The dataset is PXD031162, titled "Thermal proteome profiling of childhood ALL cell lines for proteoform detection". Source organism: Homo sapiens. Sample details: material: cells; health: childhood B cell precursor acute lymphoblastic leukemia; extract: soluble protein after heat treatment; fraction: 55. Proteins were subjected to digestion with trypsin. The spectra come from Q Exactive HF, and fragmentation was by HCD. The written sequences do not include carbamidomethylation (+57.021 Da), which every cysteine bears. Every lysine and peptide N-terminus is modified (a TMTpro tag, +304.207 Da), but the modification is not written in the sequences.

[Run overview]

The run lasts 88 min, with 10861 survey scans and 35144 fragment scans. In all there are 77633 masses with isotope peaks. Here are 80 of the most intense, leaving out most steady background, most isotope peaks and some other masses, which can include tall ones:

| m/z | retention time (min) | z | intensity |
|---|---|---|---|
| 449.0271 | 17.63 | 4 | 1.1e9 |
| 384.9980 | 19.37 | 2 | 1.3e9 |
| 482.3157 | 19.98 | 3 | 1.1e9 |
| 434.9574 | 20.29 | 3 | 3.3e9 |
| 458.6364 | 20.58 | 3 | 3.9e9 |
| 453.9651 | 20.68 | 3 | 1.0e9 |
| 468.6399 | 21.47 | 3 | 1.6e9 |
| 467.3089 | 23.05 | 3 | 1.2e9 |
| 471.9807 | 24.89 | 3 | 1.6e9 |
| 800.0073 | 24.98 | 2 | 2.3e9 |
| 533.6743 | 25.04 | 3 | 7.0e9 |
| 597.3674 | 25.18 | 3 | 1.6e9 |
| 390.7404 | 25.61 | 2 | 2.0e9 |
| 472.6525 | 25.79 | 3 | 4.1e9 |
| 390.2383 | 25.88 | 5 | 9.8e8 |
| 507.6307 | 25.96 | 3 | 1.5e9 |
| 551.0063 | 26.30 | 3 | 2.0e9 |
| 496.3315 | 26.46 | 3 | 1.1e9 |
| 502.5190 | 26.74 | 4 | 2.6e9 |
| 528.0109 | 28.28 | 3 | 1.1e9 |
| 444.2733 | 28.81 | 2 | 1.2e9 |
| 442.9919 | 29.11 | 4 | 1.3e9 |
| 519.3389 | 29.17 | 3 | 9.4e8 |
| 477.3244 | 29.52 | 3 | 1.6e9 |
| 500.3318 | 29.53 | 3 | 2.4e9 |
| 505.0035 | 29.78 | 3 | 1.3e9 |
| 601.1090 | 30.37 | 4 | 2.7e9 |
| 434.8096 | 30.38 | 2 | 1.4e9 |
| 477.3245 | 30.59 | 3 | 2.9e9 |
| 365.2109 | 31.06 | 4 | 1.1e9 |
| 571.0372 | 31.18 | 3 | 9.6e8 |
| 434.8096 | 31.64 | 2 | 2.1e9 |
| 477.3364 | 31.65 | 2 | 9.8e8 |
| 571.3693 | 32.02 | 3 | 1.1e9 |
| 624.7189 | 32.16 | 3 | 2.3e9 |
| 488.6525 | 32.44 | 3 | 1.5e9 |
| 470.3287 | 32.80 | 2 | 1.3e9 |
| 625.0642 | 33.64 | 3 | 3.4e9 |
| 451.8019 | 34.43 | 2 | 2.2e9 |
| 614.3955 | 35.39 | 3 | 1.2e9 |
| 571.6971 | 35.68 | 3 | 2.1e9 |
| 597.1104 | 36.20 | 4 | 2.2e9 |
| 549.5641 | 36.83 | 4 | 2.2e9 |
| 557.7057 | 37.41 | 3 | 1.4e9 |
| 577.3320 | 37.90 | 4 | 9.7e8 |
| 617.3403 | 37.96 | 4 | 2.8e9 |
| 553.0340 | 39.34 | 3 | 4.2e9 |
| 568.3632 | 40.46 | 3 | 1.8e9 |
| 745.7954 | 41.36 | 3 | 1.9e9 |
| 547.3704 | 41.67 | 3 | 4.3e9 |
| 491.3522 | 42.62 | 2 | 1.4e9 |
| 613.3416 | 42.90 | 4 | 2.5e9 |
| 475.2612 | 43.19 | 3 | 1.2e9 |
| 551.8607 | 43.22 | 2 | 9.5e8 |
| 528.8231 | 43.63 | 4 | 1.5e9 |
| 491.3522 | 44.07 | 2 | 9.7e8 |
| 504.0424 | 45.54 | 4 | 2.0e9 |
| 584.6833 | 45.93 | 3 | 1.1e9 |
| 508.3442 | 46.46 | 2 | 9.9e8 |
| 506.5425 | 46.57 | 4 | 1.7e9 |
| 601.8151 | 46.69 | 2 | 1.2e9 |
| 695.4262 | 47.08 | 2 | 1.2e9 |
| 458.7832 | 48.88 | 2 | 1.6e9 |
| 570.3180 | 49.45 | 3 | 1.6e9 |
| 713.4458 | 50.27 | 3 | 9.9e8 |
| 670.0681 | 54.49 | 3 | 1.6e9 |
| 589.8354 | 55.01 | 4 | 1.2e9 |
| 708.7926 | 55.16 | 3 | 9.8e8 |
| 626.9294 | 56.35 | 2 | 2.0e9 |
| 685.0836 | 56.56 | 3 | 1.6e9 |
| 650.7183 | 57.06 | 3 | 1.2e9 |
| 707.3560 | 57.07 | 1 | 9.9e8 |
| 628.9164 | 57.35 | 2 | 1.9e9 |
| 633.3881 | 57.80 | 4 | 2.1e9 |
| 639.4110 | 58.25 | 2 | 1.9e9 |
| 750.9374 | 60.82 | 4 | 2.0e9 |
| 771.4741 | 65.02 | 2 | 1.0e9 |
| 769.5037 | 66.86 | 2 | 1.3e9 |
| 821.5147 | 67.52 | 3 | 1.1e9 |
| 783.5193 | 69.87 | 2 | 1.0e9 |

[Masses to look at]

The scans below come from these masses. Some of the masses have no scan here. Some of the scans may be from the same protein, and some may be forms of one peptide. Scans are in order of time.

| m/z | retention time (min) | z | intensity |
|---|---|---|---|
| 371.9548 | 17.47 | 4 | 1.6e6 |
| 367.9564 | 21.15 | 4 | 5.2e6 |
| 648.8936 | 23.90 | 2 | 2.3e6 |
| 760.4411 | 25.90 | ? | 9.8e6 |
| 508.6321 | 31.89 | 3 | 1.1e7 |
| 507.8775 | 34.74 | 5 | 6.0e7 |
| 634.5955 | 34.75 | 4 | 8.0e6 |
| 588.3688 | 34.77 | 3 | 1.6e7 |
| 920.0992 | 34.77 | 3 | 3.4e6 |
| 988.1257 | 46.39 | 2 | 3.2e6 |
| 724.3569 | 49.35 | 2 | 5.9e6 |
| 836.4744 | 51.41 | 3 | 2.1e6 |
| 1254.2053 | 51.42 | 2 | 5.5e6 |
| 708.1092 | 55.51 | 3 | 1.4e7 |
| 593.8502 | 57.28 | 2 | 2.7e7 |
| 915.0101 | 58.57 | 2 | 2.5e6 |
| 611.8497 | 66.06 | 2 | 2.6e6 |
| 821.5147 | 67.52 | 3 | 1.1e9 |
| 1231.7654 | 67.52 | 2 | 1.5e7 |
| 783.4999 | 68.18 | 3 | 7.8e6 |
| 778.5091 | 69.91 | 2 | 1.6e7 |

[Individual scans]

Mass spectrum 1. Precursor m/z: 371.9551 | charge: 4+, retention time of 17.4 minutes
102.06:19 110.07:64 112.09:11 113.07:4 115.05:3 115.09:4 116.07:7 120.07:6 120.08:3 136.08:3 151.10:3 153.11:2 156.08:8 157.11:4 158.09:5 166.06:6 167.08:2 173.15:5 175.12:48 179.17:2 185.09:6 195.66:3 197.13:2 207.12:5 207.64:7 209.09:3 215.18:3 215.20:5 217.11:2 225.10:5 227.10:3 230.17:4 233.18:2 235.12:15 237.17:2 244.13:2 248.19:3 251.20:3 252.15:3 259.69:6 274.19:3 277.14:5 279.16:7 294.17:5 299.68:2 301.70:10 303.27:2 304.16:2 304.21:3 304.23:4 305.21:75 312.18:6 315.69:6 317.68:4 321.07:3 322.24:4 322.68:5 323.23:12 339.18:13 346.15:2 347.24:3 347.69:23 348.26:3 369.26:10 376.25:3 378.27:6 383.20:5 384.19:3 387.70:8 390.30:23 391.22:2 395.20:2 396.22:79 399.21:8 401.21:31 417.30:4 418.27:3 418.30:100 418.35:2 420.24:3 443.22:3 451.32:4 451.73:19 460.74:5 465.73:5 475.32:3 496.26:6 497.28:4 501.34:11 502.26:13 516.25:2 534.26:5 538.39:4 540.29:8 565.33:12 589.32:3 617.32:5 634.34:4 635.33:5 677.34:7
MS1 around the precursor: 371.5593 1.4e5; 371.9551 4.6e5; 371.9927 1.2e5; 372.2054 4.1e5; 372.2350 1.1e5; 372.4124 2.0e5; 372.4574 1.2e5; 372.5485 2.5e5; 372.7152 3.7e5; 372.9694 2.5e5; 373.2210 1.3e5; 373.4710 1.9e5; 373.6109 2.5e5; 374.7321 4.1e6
Proposed sequence: LM[Oxidation]EPHRPER
Probability correct: 0.99
From: Protein phosphatase 1F (PPM1F, P49593)
Fragment matches:
b1: 418.30
y6^2+: 396.22
whole tag: 305.21
imm(H): 110.07
y1: 175.12
y3: 401.21
a1: 390.30
y5^2+: 347.69
imm(E): 102.06
y7-18^2+: 451.73
internal PH: 235.12
y5-17^2+: 339.18
y8-64^2+: 502.26
b2: 565.33
b2-64: 501.34
imm(R-17): 112.09
y6-17^2+: 387.70
y4-17: 540.29
y4^2+: 279.16
y5-17: 677.34
internal PHRPE: 617.32
y1-17: 158.09
y7^2+: 460.74
internal HR: 294.17
y3-18: 383.20
internal PH-28: 207.12
y8^2+: 534.26
y1-18: 157.11
y3-17: 384.19
internal EP-18: 209.09
internal EP: 227.10
y2: 304.16
internal PHR: 391.22

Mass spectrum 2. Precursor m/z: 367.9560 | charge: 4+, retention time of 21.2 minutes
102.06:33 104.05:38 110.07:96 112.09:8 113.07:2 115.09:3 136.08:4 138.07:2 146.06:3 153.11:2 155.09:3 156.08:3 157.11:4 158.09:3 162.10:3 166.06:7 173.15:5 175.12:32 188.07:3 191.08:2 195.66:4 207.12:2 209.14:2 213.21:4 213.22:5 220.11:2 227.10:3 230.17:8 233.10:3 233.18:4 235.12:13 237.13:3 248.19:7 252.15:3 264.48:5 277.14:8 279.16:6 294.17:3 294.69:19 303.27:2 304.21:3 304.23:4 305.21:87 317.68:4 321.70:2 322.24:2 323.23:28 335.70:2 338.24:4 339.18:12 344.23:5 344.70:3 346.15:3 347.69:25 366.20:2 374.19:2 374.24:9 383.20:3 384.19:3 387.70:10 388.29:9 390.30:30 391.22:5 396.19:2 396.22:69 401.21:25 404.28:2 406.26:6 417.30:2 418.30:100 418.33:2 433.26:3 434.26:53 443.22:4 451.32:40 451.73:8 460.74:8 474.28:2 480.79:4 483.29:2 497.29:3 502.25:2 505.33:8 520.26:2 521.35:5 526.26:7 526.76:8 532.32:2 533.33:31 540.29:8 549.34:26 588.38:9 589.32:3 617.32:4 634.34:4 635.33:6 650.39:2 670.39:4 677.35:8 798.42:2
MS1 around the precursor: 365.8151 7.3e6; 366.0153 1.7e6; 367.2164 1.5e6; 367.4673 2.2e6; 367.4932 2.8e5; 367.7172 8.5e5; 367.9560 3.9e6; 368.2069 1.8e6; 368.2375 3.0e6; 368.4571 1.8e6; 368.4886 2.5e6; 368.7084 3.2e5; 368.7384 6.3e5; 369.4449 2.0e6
Against scan 1, this peptide measures about 16.00 Da lighter. Recurring here: scan 1's b1, y1, y3, y4^2+, y5^2+, y6^2+ and y7^2+. Moved by the same mass, divided by the ion's charge: that scan's b2 to 549.34, y8^2+ to 526.26.
Proposed sequence: LMEPHRPER
Probability correct: 0.99
From: Protein phosphatase 1F (PPM1F, P49593)
Fragment matches:
b1: 418.30
imm(H): 110.07
whole tag: 305.21
y6^2+: 396.22
imm(M): 104.05
imm(E): 102.06
y1: 175.12
a1: 390.30
b2: 549.34
y5^2+: 347.69
y3: 401.21
internal PH: 235.12
y5-17^2+: 339.18
y6-17^2+: 387.70
y5-17: 677.35
imm(R-17): 112.09
y8^2+ 13C: 526.76
y7^2+: 460.74
y7-18^2+: 451.73
y4-17: 540.29
y8^2+: 526.26
y4^2+: 279.16
y6^3+: 264.48
internal PHR: 391.22
a2: 521.35
internal PHRPE: 617.32
y1-18: 157.11
y1-17: 158.09
internal HR: 294.17
y3-18: 383.20
y3-17: 384.19
internal EP: 227.10
internal PH-28: 207.12
internal EPHR: 520.26
a3: 650.39

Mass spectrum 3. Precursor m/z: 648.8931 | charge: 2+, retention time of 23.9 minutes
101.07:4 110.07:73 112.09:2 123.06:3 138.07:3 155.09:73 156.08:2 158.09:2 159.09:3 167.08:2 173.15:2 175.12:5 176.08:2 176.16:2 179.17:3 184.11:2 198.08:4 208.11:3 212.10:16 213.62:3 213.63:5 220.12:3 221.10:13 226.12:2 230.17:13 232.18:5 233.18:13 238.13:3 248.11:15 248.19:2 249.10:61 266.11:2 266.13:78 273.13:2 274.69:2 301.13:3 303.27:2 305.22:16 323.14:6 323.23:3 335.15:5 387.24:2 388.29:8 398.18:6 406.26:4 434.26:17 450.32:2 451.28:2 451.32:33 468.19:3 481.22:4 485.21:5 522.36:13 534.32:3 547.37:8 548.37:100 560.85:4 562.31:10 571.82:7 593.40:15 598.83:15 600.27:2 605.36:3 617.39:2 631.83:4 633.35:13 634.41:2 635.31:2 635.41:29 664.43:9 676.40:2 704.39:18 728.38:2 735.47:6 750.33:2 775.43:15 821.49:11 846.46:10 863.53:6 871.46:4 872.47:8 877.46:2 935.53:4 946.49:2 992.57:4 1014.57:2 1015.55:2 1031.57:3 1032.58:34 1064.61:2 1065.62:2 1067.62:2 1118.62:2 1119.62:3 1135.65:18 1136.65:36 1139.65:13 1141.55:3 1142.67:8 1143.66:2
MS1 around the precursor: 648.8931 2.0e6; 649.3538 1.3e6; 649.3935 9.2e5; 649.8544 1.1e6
Proposed sequence: EQAAAAK
Probability correct: 0.99
From: CapZ-interacting protein (RCSD1, Q6JBY9)
Fragment matches:
y1: 451.32
b4: 704.39
b1: 434.26
whole tag: 305.22
y3: 593.40
b5: 775.43
b3: 633.35
y2: 522.36
b2: 562.31
b6: 846.46
y4: 664.43
y5: 735.47
y6: 863.53
imm(Q): 101.07
a1: 406.26
a3: 605.36
a2: 534.32
a4: 676.40

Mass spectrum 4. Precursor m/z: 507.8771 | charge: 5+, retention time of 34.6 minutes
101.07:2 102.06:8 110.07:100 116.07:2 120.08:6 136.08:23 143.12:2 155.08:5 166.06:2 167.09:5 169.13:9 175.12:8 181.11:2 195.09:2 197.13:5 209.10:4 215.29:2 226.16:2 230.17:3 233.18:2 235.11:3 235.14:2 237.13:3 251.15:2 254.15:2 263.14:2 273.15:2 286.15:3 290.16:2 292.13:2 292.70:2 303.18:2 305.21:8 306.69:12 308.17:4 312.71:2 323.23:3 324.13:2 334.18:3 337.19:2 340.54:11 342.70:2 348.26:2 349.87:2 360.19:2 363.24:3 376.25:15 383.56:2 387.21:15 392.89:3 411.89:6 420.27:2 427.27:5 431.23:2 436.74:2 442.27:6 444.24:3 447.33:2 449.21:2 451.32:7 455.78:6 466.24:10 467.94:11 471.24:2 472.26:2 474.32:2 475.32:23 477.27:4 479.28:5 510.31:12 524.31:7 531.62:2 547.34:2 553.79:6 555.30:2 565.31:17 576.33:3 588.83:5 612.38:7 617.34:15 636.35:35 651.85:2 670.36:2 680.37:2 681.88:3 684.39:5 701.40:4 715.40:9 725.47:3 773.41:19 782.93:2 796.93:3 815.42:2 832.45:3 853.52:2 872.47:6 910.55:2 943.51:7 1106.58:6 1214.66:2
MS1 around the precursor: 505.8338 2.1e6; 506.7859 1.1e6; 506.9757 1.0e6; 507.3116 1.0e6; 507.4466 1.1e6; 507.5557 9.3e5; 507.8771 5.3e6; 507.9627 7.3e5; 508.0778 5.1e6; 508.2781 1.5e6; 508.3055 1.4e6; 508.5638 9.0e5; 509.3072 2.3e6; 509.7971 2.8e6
Proposed sequence: AVHLQGHEGPVYAVHAVYQR
Probability correct: 0.99
From: Elongator complex protein 2 (ELP2, Q6IA86)
Fragment matches:
imm(H): 110.07
y5: 636.35
b2: 475.32
imm(Y): 136.08
y6: 773.41
y4: 565.31
y6^2+: 387.21
b9^2+: 617.34
b1: 376.25
b3^2+: 306.69
y3: 466.24
b11^2+: 715.40
internal PV-28: 169.13
y1: 175.12
imm(E): 102.06
whole tag: 305.21
b7^2+: 524.31
b3: 612.38
y8: 943.51
b6^2+: 455.78
y7: 872.47
b9^3+: 411.89
y9: 1106.58
y9^2+: 553.79
b8^2+: 588.83
internal GH-28: 167.09
internal GP: 155.08
b5^2+: 427.27
internal PV: 197.13
internal AVH: 308.17
internal HA: 209.10
b11^3+: 477.27
b13^2+: 832.45
internal VYA: 334.18
b10^3+: 444.24
b4^2+: 363.24
internal VH: 237.13
b12^2+: 796.93
internal YA: 235.11
y2-17: 286.15
b8^3+: 392.89
b4: 725.47
a2: 447.33
y3-17: 449.21
b13^3+: 555.30
b12^3+: 531.62
a1: 348.26
y7^2+: 436.74
b6: 910.55
internal PVYA: 431.23
y8^2+: 472.26
internal GH: 195.09
internal VY-28: 235.14
b7^3+: 349.87
internal PVY: 360.19
y11^2+: 651.85
internal VY: 263.14
internal HA-28: 181.11
internal YQ: 292.13
imm(Q): 101.07
y2: 303.18
b5: 853.52
internal GHE: 324.13
internal HL: 251.15
y12^2+: 680.37
internal YAVH: 471.24
internal GPV: 254.15

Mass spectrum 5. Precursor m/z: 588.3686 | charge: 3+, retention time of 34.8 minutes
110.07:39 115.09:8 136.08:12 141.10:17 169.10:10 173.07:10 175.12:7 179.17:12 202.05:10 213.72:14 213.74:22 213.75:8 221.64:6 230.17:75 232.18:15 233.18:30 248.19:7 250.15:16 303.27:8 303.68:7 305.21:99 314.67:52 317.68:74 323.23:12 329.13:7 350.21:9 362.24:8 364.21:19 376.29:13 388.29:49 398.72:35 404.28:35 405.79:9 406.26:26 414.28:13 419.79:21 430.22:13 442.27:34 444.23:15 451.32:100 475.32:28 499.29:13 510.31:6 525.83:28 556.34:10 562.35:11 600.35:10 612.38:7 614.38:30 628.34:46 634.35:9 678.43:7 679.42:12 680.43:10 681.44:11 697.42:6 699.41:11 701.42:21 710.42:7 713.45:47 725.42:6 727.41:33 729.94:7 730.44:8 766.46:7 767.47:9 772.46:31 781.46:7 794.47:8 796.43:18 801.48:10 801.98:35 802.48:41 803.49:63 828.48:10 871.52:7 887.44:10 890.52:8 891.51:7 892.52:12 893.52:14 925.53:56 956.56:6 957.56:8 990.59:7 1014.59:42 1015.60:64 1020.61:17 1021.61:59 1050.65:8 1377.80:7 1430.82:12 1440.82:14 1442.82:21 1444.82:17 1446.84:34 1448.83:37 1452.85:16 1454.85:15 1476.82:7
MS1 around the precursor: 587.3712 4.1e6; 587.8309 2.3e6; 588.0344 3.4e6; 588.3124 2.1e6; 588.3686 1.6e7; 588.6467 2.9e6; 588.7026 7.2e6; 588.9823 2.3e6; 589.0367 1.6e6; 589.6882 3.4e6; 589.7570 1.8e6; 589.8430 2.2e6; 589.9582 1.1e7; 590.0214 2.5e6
Proposed sequence: TKPDVYK
Probability correct: 0.99
From: Nascent polypeptide-associated complex subunit alpha, muscle-specific form (NACA, E9PAV3) (or a close relative)
Fragment matches:
y1: 451.32
whole tag: 305.21
y5: 925.53
y3: 713.45
y2: 614.38
b4^2+: 525.83
b1: 406.26
b2^2+: 419.79
y6^2+: 679.42
imm(Y): 136.08
y4: 828.48
b4: 1050.65

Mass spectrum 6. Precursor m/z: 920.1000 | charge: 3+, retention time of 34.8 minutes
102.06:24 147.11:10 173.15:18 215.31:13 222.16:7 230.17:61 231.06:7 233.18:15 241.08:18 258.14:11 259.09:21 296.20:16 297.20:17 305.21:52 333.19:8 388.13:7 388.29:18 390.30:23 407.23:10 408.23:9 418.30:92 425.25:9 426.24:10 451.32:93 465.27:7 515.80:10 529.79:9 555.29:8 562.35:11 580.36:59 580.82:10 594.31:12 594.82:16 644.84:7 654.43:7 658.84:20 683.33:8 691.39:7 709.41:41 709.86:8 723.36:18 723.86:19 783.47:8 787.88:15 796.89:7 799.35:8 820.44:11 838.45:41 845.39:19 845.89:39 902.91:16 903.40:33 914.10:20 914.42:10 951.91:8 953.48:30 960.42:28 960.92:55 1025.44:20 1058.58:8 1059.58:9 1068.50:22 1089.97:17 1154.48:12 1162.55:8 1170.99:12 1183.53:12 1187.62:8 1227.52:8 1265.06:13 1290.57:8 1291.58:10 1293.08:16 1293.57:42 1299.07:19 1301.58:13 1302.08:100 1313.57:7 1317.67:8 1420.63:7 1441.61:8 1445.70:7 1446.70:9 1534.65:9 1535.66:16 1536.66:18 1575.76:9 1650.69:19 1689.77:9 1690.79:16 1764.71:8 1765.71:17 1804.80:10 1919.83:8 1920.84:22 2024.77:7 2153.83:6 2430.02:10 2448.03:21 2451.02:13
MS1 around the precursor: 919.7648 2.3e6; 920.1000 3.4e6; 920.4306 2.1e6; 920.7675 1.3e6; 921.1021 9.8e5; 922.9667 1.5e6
Proposed sequence: LPREEEEEEEDDDEEEK at M+1
Probability correct: 0.99
From: Protein phosphatase 1F (PPM1F, P49593)
Fragment matches:
y1: 451.32
b1: 418.30
y2: 580.36
b13^2+ 13C: 960.92
whole tag: 305.21
y4: 838.45
y3: 709.41
b11^2+ 13C: 845.89
b12^2+ 13C: 903.40
y5: 953.48
b13^2+: 960.42
imm(E): 102.06
a1: 390.30
b13 13C: 1920.84
y6: 1068.50
prec-17^3+: 914.10
b8^2+: 658.84
b11^2+: 845.39
b9^2+ 13C: 723.86
b9^2+: 723.36
b7^2+ 13C: 594.82
b12^2+: 902.91
b10^2+: 787.88
b7^2+: 594.31
y7: 1183.53
y2-18: 562.35
y4-18: 820.44
b12: 1804.80
b9 13C: 1446.70
b11: 1689.77
b6 13C: 1059.58
b6^2+: 529.79
b7: 1187.62
b13: 1919.83
b13-17^2+: 951.91
b6: 1058.58
y9: 1441.61
b4-17: 783.47
b3-17: 654.43
y3-18: 691.39
internal EEE: 388.13
b5^2+: 465.27
b9: 1445.70

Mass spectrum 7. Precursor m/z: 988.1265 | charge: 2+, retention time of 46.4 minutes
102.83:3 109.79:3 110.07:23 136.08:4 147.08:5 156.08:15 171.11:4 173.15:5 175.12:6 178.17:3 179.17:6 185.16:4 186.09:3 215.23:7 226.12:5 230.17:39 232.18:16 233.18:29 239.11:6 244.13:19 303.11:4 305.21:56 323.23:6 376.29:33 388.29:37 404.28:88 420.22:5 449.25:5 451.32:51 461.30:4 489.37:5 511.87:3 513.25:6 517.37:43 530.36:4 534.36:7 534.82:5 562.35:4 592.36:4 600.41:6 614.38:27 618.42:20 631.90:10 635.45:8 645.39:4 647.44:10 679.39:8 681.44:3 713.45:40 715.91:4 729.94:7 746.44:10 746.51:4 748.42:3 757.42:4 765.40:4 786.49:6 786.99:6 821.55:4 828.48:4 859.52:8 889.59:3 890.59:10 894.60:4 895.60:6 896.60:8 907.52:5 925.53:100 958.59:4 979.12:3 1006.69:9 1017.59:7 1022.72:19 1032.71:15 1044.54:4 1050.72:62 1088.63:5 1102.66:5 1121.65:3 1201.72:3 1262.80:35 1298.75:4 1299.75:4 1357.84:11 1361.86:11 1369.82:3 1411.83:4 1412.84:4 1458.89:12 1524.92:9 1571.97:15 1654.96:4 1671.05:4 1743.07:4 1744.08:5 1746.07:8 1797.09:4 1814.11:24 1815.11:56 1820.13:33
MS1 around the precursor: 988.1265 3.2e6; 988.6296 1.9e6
Against scan 5, the neutral mass is about 212.15 Da heavier. Recurring here: that scan's y1, y2, y3, y4 and y5. Shifted by that mass, divided by the ion's charge: scan 5's b1 to 618.42 (b3 here), b4 to 1262.80 (b6 here), b4^2+ to 631.90 (b6^2+ here).
Proposed sequence: VITKPDVYK
Probability correct: 0.99
From: Nascent polypeptide-associated complex subunit alpha, muscle-specific form (NACA, E9PAV3) (or a close relative)
Fragment matches:
y5: 925.53
b1: 404.28
b4: 1050.72
whole tag: 305.21
y1: 451.32
b2: 517.37
y3: 713.45
b6: 1262.80
a1: 376.29
y2: 614.38
b3: 618.42
a4: 1022.72
b4-18: 1032.71
y8: 1571.97
y7: 1458.89
b7: 1361.86
y6: 1357.84
internal TKPD: 746.44
b6^2+: 631.90
internal ITK: 647.44
b8: 1524.92
internal TK: 534.36
y7^2+: 729.94
y8^2+ 13C: 786.99
y8^2+: 786.49
b3-18: 600.41
y5-18: 907.52
a2: 489.37
internal KP: 530.36
y4: 828.48
imm(Y): 136.08
internal KPD: 645.39
b7^2+: 681.44
prec-18^2+: 979.12

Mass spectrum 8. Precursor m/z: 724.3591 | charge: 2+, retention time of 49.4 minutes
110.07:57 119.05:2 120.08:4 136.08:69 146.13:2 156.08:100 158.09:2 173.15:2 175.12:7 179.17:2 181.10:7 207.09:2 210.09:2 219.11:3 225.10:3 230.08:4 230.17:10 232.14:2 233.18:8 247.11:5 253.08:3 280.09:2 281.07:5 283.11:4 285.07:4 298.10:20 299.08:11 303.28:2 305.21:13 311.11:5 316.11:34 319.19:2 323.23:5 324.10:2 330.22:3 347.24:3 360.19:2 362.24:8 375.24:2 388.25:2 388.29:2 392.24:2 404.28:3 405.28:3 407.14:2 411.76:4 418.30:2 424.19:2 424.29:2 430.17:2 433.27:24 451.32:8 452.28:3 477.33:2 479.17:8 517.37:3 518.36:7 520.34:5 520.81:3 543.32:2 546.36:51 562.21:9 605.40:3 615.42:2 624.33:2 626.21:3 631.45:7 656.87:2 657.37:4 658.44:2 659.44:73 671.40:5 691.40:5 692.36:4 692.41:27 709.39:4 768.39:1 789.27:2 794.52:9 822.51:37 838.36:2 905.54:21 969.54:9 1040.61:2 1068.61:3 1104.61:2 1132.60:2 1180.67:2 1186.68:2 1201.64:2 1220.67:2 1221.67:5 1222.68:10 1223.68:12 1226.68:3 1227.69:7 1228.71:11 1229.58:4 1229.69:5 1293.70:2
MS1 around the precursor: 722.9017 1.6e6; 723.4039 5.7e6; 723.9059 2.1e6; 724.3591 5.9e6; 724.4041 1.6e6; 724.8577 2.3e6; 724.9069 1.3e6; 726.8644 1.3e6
Proposed sequence: GALLYM[Oxidation]YCH
Probability correct: 0.99
From: RAB7A-interacting MON1-CCZ1 complex subunit 1 (RIMOC1, A6NDU8)
Fragment matches:
y1: 156.08
b4: 659.44
imm(Y): 136.08
imm(H): 110.07
b3: 546.36
b5: 822.51
y2: 316.11
b2: 433.27
b6-64: 905.54
y2-18: 298.10
whole tag: 305.21
a5: 794.52
b6: 969.54
y4-64: 562.21
y3: 479.17
b1: 362.24
a3: 518.36
a4: 631.45
internal YM[Oxidation]: 311.11
prec-64^2+: 692.36
internal YM[Oxidation]-28: 283.11
a2: 405.28
y4: 626.21
b7-64: 1068.61
internal YC: 324.10
a7: 1104.61
y6-64: 838.36
y5: 789.27
b7: 1132.60
internal LYM[Oxidation]: 424.19

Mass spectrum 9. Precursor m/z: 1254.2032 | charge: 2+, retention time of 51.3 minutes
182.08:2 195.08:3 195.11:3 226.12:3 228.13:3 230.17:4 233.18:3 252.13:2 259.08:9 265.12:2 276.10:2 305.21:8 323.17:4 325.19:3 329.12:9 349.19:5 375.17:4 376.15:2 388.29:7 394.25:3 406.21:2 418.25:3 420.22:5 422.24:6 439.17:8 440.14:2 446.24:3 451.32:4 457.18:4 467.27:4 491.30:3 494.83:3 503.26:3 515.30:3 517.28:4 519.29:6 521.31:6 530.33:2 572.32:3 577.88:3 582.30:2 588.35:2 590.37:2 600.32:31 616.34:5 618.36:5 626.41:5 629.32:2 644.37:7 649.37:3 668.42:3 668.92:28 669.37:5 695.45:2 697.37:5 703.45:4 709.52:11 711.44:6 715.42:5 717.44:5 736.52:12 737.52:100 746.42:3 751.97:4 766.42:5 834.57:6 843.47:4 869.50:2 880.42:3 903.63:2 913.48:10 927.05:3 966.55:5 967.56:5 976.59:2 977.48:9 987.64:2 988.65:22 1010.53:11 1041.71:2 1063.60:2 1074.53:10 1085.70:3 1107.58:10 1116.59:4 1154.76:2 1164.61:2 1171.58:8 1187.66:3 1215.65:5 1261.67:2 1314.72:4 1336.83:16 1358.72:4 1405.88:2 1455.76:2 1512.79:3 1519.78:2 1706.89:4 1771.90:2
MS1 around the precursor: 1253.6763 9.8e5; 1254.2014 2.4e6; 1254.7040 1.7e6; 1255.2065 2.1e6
Proposed sequence: KPPGPPPGPPPPQVVQM[Oxidation]Y
Probability correct: 0.99
From: WW domain-binding protein 11 (WBP11, Q9Y2W2)
Fragment matches:
b1: 737.52
b4: 988.65
b8: 1336.83
a1: 709.52
y9-64: 1010.53
y8-64: 913.48
y9: 1074.53
y10-64: 1107.58
y8: 977.48
y2: 329.12
y3-18: 439.17
whole tag: 305.21
y10: 1171.58
b2: 834.57
internal PPQV: 422.24
internal PPPQV: 519.29
internal PPQVV: 521.31
internal PPGP: 349.19
internal PPPQVV: 618.36
internal PPPQ: 420.22
internal PPPPQV: 616.34
b9^2+: 717.44
internal PPPPQ: 517.28
y17-64: 1706.89
internal VQM[Oxidation]: 375.17
y3: 457.18
y13-64: 1358.72
internal PPQ: 323.17
internal PPQVVQ: 649.37
internal PGPPPG: 503.26
y15-64: 1512.79
y7: 880.42
internal PPGPP: 446.24
b13^2+: 927.05
b5: 1085.70
internal PQV: 325.19
y14: 1519.78
y1: 182.08
y3-17: 440.14
y2-64: 265.12
internal PPG: 252.13
y14-64: 1455.76
y12-64: 1261.67
a3: 903.63
y11-64: 1164.61
b14^2+: 976.59

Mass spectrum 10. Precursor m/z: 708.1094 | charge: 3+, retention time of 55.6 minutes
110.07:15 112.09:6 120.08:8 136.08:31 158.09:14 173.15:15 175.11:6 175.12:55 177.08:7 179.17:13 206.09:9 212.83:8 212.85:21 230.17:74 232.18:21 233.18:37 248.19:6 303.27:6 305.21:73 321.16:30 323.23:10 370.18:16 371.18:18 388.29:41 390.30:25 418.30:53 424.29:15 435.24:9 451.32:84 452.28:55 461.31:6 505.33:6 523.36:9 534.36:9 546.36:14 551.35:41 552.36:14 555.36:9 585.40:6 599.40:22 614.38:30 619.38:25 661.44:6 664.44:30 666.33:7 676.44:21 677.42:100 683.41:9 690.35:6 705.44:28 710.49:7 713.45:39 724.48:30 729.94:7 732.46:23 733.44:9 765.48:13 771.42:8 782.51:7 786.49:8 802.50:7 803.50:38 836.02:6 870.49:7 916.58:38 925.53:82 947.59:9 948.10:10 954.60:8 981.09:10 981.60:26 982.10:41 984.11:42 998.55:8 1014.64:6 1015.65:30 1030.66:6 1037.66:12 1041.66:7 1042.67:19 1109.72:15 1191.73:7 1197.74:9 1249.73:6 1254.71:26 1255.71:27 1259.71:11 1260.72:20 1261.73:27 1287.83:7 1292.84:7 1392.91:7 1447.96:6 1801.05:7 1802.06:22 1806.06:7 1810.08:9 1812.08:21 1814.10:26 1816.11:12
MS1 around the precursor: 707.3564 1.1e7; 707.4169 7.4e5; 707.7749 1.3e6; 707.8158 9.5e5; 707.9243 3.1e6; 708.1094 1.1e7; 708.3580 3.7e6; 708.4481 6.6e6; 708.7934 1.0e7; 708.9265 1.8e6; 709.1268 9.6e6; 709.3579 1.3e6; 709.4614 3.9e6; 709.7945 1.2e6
Relative to scan 7, this peptide measures about 147.07 Da heavier. Shared peaks include scan 7's y1, y2, y3, y5, y7^2+ and y8^2+. Shifted by that mass, divided by the ion's charge: scan 7's b1 to 551.35 (b2 here), b2 to 664.44 (b3 here), b3 to 765.48 (b4 here), b6^2+ to 705.44 (b7^2+ here).
Proposed sequence: FVITKPDVYK
Probability correct: 0.99
From: Nascent polypeptide-associated complex subunit alpha, muscle-specific form (NACA, E9PAV3) (or a close relative)
Fragment matches:
y1: 451.32
y5: 925.53
whole tag: 305.21
b1: 452.28
b2: 551.35
y3: 713.45
imm(Y): 136.08
b3: 664.44
y2: 614.38
b7^2+: 705.44
b5^2+: 599.40
a1: 424.29
b4: 765.48
a2: 523.36
y8^2+: 786.49
imm(F): 120.08
y7^2+: 729.94
y9^2+: 836.02

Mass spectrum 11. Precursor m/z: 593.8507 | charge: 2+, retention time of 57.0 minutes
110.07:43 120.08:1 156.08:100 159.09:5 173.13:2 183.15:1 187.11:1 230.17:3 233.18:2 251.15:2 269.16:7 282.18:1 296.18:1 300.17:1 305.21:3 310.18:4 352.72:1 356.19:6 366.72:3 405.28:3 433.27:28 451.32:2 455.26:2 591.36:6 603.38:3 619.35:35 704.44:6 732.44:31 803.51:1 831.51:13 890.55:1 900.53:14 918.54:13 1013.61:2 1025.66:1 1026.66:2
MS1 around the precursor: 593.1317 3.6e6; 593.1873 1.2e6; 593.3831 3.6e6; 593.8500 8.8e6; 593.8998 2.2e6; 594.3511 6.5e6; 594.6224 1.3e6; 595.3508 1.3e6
Proposed sequence: QWLVSIH
Probability correct: 0.99
From: Protein phosphatase 1F (PPM1F, P49593)
Fragment matches:
y1: 156.08
imm(H): 110.07
b2: 619.35
b3: 732.44
b1: 433.27
b5-18: 900.53
b4: 831.51
b5: 918.54
y2: 269.16
a2: 591.36
y3: 356.19
a3: 704.44
imm(W): 159.09
a1: 405.28
whole tag: 305.21
b6-18: 1013.61
y4: 455.26
y2-18: 251.15
a4: 803.51
internal WL: 300.17
internal VS: 187.11
a5: 890.55

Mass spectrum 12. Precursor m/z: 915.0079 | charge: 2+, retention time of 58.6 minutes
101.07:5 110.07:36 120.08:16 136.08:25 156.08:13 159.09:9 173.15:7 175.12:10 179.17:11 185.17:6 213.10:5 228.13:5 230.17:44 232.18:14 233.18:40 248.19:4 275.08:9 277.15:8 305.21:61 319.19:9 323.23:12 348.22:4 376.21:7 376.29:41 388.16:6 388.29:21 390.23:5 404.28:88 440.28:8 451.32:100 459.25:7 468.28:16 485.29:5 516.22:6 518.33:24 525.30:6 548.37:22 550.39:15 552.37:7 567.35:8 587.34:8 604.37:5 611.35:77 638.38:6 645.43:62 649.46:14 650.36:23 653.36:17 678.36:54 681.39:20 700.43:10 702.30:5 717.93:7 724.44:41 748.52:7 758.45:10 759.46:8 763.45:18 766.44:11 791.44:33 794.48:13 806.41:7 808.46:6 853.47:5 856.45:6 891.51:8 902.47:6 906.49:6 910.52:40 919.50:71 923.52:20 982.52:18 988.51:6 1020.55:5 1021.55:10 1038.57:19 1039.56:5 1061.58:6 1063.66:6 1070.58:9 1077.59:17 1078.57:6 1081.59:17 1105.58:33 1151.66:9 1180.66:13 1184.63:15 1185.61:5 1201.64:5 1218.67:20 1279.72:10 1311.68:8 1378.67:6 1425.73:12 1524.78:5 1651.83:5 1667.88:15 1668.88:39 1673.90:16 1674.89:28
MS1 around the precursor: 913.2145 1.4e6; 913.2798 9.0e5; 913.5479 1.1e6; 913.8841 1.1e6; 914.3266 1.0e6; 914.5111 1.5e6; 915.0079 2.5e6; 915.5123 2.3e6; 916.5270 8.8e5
Proposed sequence: VNCIQWICK
Probability correct: 0.99
From: Elongator complex protein 2 (ELP2, Q6IA86)
Fragment matches:
y1: 451.32
b1: 404.28
y2: 611.35
b5: 919.50
whole tag: 305.21
b3: 678.36
y3: 724.44
a1: 376.29
y4: 910.52
b4: 791.44
b6: 1105.58
b2: 518.33
a3: 650.36
b7: 1218.67
y5: 1038.57
a4: 763.45
a6: 1077.59
y8: 1425.73
y5-17: 1021.55
internal NC: 275.08
imm(W): 159.09
y6: 1151.66
a5: 891.51
internal NCIQ: 516.22
prec-17^2+: 906.49
b5-17: 902.47
internal NCI: 388.16
imm(Q): 101.07
b7-17: 1201.64

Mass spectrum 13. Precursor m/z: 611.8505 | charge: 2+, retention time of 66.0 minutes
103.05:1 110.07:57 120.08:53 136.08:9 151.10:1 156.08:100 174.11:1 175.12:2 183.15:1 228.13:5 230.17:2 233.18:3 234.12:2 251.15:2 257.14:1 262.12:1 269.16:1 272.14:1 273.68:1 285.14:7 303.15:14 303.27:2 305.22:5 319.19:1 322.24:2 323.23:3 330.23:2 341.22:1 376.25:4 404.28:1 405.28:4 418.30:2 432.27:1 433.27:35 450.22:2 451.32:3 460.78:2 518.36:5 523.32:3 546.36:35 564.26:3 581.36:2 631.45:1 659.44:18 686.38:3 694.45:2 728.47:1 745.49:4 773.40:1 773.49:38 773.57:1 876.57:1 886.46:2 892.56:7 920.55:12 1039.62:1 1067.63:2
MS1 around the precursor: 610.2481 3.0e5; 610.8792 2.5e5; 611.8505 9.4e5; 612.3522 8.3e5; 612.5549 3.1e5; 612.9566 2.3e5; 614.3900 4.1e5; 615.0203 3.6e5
Proposed sequence: QILNFFH
Probability correct: 0.99
From: RAB7A-interacting MON1-CCZ1 complex subunit 1 (RIMOC1, A6NDU8)
Fragment matches:
y1: 156.08
imm(H): 110.07
imm(F): 120.08
b4: 773.49
b2: 546.36
b1: 433.27
b3: 659.44
y2: 303.15
b5: 920.55
a5: 892.56
y2-18: 285.14
a2: 518.36
internal LN: 228.13
whole tag: 305.22
a4: 745.49
a1: 405.28
y4: 564.26
internal NF-28: 234.12
y3: 450.22
b6: 1067.63
a3: 631.45
internal ILN: 341.22
internal NF: 262.12
a6: 1039.62
y6-17: 773.40

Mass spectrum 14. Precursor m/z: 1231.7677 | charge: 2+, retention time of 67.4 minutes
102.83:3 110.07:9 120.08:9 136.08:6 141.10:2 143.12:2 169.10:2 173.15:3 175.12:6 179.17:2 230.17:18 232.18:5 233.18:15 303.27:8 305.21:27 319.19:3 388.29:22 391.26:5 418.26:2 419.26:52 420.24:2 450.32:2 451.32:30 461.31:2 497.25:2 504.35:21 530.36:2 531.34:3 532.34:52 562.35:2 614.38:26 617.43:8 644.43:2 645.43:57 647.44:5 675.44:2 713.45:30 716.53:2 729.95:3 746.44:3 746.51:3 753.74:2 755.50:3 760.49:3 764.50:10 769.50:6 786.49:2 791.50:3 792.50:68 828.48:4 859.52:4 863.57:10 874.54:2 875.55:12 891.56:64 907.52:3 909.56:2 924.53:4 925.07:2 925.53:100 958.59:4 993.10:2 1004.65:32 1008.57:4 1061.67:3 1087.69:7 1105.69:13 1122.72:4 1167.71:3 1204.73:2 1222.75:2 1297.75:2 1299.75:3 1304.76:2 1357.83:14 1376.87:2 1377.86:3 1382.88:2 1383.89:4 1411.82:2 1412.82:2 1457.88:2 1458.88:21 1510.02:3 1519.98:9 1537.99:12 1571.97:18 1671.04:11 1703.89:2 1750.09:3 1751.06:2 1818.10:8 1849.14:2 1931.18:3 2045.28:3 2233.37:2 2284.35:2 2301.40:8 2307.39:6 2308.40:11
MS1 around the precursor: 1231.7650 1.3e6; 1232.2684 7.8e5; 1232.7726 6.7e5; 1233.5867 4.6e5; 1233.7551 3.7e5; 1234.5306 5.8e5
Against scan 10, the neutral mass is about 340.21 Da heavier. Recurring here: that scan's y1, y2, y3, y5, y7^2+ and y8^2+. Moved by the same mass, divided by the ion's charge: scan 10's b1 to 792.50 (b4 here), b2 to 891.56 (b5 here), b3 to 1004.65 (b6 here), b4 to 1105.69 (b7 here), b5^2+ to 769.50 (b8^2+ here).
Proposed sequence: NILFVITKPDVYK
Probability correct: 0.99
From: Nascent polypeptide-associated complex subunit alpha, muscle-specific form (NACA, E9PAV3) (or a close relative)
Fragment matches:
y5: 925.53
b4: 792.50
b5: 891.56
b3: 645.43
b2: 532.34
b1: 419.26
b6: 1004.65
y3: 713.45
y1: 451.32
whole tag: 305.21
y2: 614.38
y7: 1458.88
a2: 504.35
y8: 1571.97
y6: 1357.83
b7: 1105.69
b8: 1537.99
b10^2+: 875.55
y9: 1671.04
a4: 764.50
a5: 863.57
b8-18: 1519.98
imm(F): 120.08
y10: 1818.10
a3: 617.43
b7-18: 1087.69
b8^2+: 769.50
imm(Y): 136.08
internal ITK: 647.44
a1: 391.26
y4: 828.48
y5-18: 907.52
internal VITK: 746.51
y11: 1931.18
b8-18^2+: 760.49
internal TKPD: 746.44
y7^2+: 729.95
y8^2+: 786.49
b11^2+: 925.07
y10^2+: 909.56
b11: 1849.14
internal KP: 530.36
b5-17: 874.54

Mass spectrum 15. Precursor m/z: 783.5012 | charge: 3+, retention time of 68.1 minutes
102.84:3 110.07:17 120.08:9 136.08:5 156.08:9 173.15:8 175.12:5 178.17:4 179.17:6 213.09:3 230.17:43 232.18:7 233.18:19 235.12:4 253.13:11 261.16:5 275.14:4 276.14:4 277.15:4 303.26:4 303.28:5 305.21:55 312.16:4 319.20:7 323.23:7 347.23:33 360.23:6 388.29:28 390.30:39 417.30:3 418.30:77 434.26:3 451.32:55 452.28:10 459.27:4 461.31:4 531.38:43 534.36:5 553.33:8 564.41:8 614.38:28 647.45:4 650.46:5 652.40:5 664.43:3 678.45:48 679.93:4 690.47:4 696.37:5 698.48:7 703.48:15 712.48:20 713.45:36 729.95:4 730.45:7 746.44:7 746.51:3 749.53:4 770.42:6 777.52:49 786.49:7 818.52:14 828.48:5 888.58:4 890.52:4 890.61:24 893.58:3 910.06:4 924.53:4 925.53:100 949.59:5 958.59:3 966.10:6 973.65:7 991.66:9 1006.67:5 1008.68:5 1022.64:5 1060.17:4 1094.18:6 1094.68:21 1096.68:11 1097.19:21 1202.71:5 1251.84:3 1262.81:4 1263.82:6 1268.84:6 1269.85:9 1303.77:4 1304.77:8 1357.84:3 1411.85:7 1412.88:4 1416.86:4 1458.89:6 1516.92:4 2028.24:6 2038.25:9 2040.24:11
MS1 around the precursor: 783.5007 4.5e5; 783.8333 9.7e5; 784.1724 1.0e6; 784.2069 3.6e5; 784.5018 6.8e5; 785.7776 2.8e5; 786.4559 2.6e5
Relative to scan 14, this peptide measures about 114.04 Da lighter. Recurring here: scan 14's y2, y3, y4, y5, y6, y7, y7^2+ and y8^2+. Moved by the same mass: that scan's b2 to 418.30 (b1 here), b3 to 531.38 (b2 here), b4 to 678.45 (b3 here), b5 to 777.52 (b4 here), b6 to 890.61 (b5 here).
Proposed sequence: ILFVITKPDVYK
Probability correct: 0.99
From: Nascent polypeptide-associated complex subunit alpha, muscle-specific form (NACA, E9PAV3) (or a close relative)
Fragment matches:
y5: 925.53
b1: 418.30
y1: 451.32
whole tag: 305.21
b4: 777.52
b3: 678.45
b2: 531.38
a1: 390.30
y3: 713.45
y2: 614.38
b5: 890.61
b7^2+: 712.48
b7-18^2+: 703.48
b9^2+: 818.52
b6: 991.66
imm(F): 120.08
b6-18: 973.65
y8^2+: 786.49
internal TKPD: 746.44
y7^2+ 13C: 730.45
internal LFV: 360.23
y7: 1458.89
y11^2+: 966.10
internal LF: 261.16
imm(Y): 136.08
y4: 828.48
b11^2+: 949.59
a3: 650.46
internal TK: 534.36
y7^2+: 729.95
a4: 749.53
internal PDV: 312.16
internal ITK: 647.45
internal VITK: 746.51
internal PD: 213.09
y6: 1357.84

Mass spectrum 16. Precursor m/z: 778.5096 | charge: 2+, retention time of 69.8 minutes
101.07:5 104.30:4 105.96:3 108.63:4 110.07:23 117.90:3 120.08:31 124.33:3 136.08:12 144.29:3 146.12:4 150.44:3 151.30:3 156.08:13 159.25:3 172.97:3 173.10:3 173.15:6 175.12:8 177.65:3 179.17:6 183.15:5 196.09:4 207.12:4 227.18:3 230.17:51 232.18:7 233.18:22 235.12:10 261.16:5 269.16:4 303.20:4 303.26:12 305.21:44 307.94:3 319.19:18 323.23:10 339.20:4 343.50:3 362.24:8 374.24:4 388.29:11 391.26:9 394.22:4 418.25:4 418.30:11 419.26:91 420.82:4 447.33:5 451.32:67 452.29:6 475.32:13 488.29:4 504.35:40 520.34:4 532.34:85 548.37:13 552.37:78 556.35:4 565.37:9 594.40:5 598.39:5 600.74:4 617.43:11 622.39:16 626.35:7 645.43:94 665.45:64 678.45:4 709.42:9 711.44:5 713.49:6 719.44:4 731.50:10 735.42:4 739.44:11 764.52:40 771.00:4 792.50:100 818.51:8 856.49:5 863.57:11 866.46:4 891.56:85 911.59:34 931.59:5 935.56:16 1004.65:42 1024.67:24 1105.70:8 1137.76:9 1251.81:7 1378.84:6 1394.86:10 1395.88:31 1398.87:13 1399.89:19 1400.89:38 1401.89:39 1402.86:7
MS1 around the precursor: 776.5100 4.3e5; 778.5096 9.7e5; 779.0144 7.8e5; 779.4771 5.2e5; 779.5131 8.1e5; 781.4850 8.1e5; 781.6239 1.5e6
Compared with scan 14, this peptide measures about 906.52 Da lighter. Recurring here: scan 14's b1, b2, b3, b4, b5, b6, b7 and y1. Shifted by that mass: scan 14's y7 to 552.37 (y2 here), y8 to 665.45 (y3 here), y9 to 764.52 (y4 here), y10 to 911.59 (y5 here), y11 to 1024.67 (y6 here).
Proposed sequence: NILFVITK
Probability correct: 0.99
From: Nascent polypeptide-associated complex subunit alpha, muscle-specific form (NACA, E9PAV3) (or a close relative)
Fragment matches:
b4: 792.50
b3: 645.43
b1: 419.26
b2: 532.34
b5: 891.56
y2: 552.37
y1: 451.32
y3: 665.45
whole tag: 305.21
b6: 1004.65
a2: 504.35
y4: 764.52
y5: 911.59
imm(F): 120.08
y6: 1024.67
a5: 863.57
a3: 617.43
y7: 1137.76
a1: 391.26
b7: 1105.70
internal LF: 261.16
internal ILF: 374.24
internal IL: 227.18

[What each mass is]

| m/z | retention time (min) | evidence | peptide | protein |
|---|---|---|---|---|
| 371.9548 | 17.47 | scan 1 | LM[Oxidation]EPHRPER | PPM1F |
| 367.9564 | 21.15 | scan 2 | LMEPHRPER | PPM1F |
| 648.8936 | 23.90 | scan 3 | EQAAAAK | RCSD1 |
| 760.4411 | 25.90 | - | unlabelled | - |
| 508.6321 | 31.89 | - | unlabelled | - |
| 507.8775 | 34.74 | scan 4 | AVHLQGHEGPVYAVHAVYQR | ELP2 |
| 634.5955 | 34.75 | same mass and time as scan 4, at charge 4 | AVHLQGHEGPVYAVHAVYQR | ELP2 |
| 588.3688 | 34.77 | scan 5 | TKPDVYK | NACA (or a close relative) |
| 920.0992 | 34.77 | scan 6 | LPREEEEEEEDDDEEEK at M+1 | PPM1F |
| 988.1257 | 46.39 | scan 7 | VITKPDVYK | NACA (or a close relative) |
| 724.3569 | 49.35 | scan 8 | GALLYM[Oxidation]YCH | RIMOC1 |
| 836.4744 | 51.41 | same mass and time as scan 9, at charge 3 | KPPGPPPGPPPPQVVQM[Oxidation]Y | WBP11 |
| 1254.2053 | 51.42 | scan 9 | KPPGPPPGPPPPQVVQM[Oxidation]Y | WBP11 |
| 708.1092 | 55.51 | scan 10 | FVITKPDVYK | NACA (or a close relative) |
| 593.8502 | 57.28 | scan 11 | QWLVSIH | PPM1F |
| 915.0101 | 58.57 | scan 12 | VNCIQWICK | ELP2 |
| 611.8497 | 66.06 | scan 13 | QILNFFH | RIMOC1 |
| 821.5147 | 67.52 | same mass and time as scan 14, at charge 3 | NILFVITKPDVYK | NACA (or a close relative) |
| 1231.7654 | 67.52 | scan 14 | NILFVITKPDVYK | NACA (or a close relative) |
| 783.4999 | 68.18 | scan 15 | ILFVITKPDVYK | NACA (or a close relative) |
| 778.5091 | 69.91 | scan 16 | NILFVITK | NACA (or a close relative) |

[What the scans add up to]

- Scans 1, 2, 6 and 11: 3 peptides of Protein phosphatase 1F (PPM1F, P49593). These scans cover residues 98-114, 154-160 and 288-296 of its 454 residues.
- Scans 4 and 12: 2 peptides of Elongator complex protein 2 (ELP2, Q6IA86). These scans cover residues 61-69 and 100-119 of its 826 residues.
- Scans 5, 7, 10, 14, 15 and 16: 6 peptides of Nascent polypeptide-associated complex subunit alpha, muscle-specific form (NACA, E9PAV3). These scans cover residues 1964-1976 of its 2078 residues. Each could also come from a close relative.
- Scans 8 and 13: 2 peptides of RAB7A-interacting MON1-CCZ1 complex subunit 1 (RIMOC1, A6NDU8). These scans cover residues 136-144 and 284-290 of its 294 residues.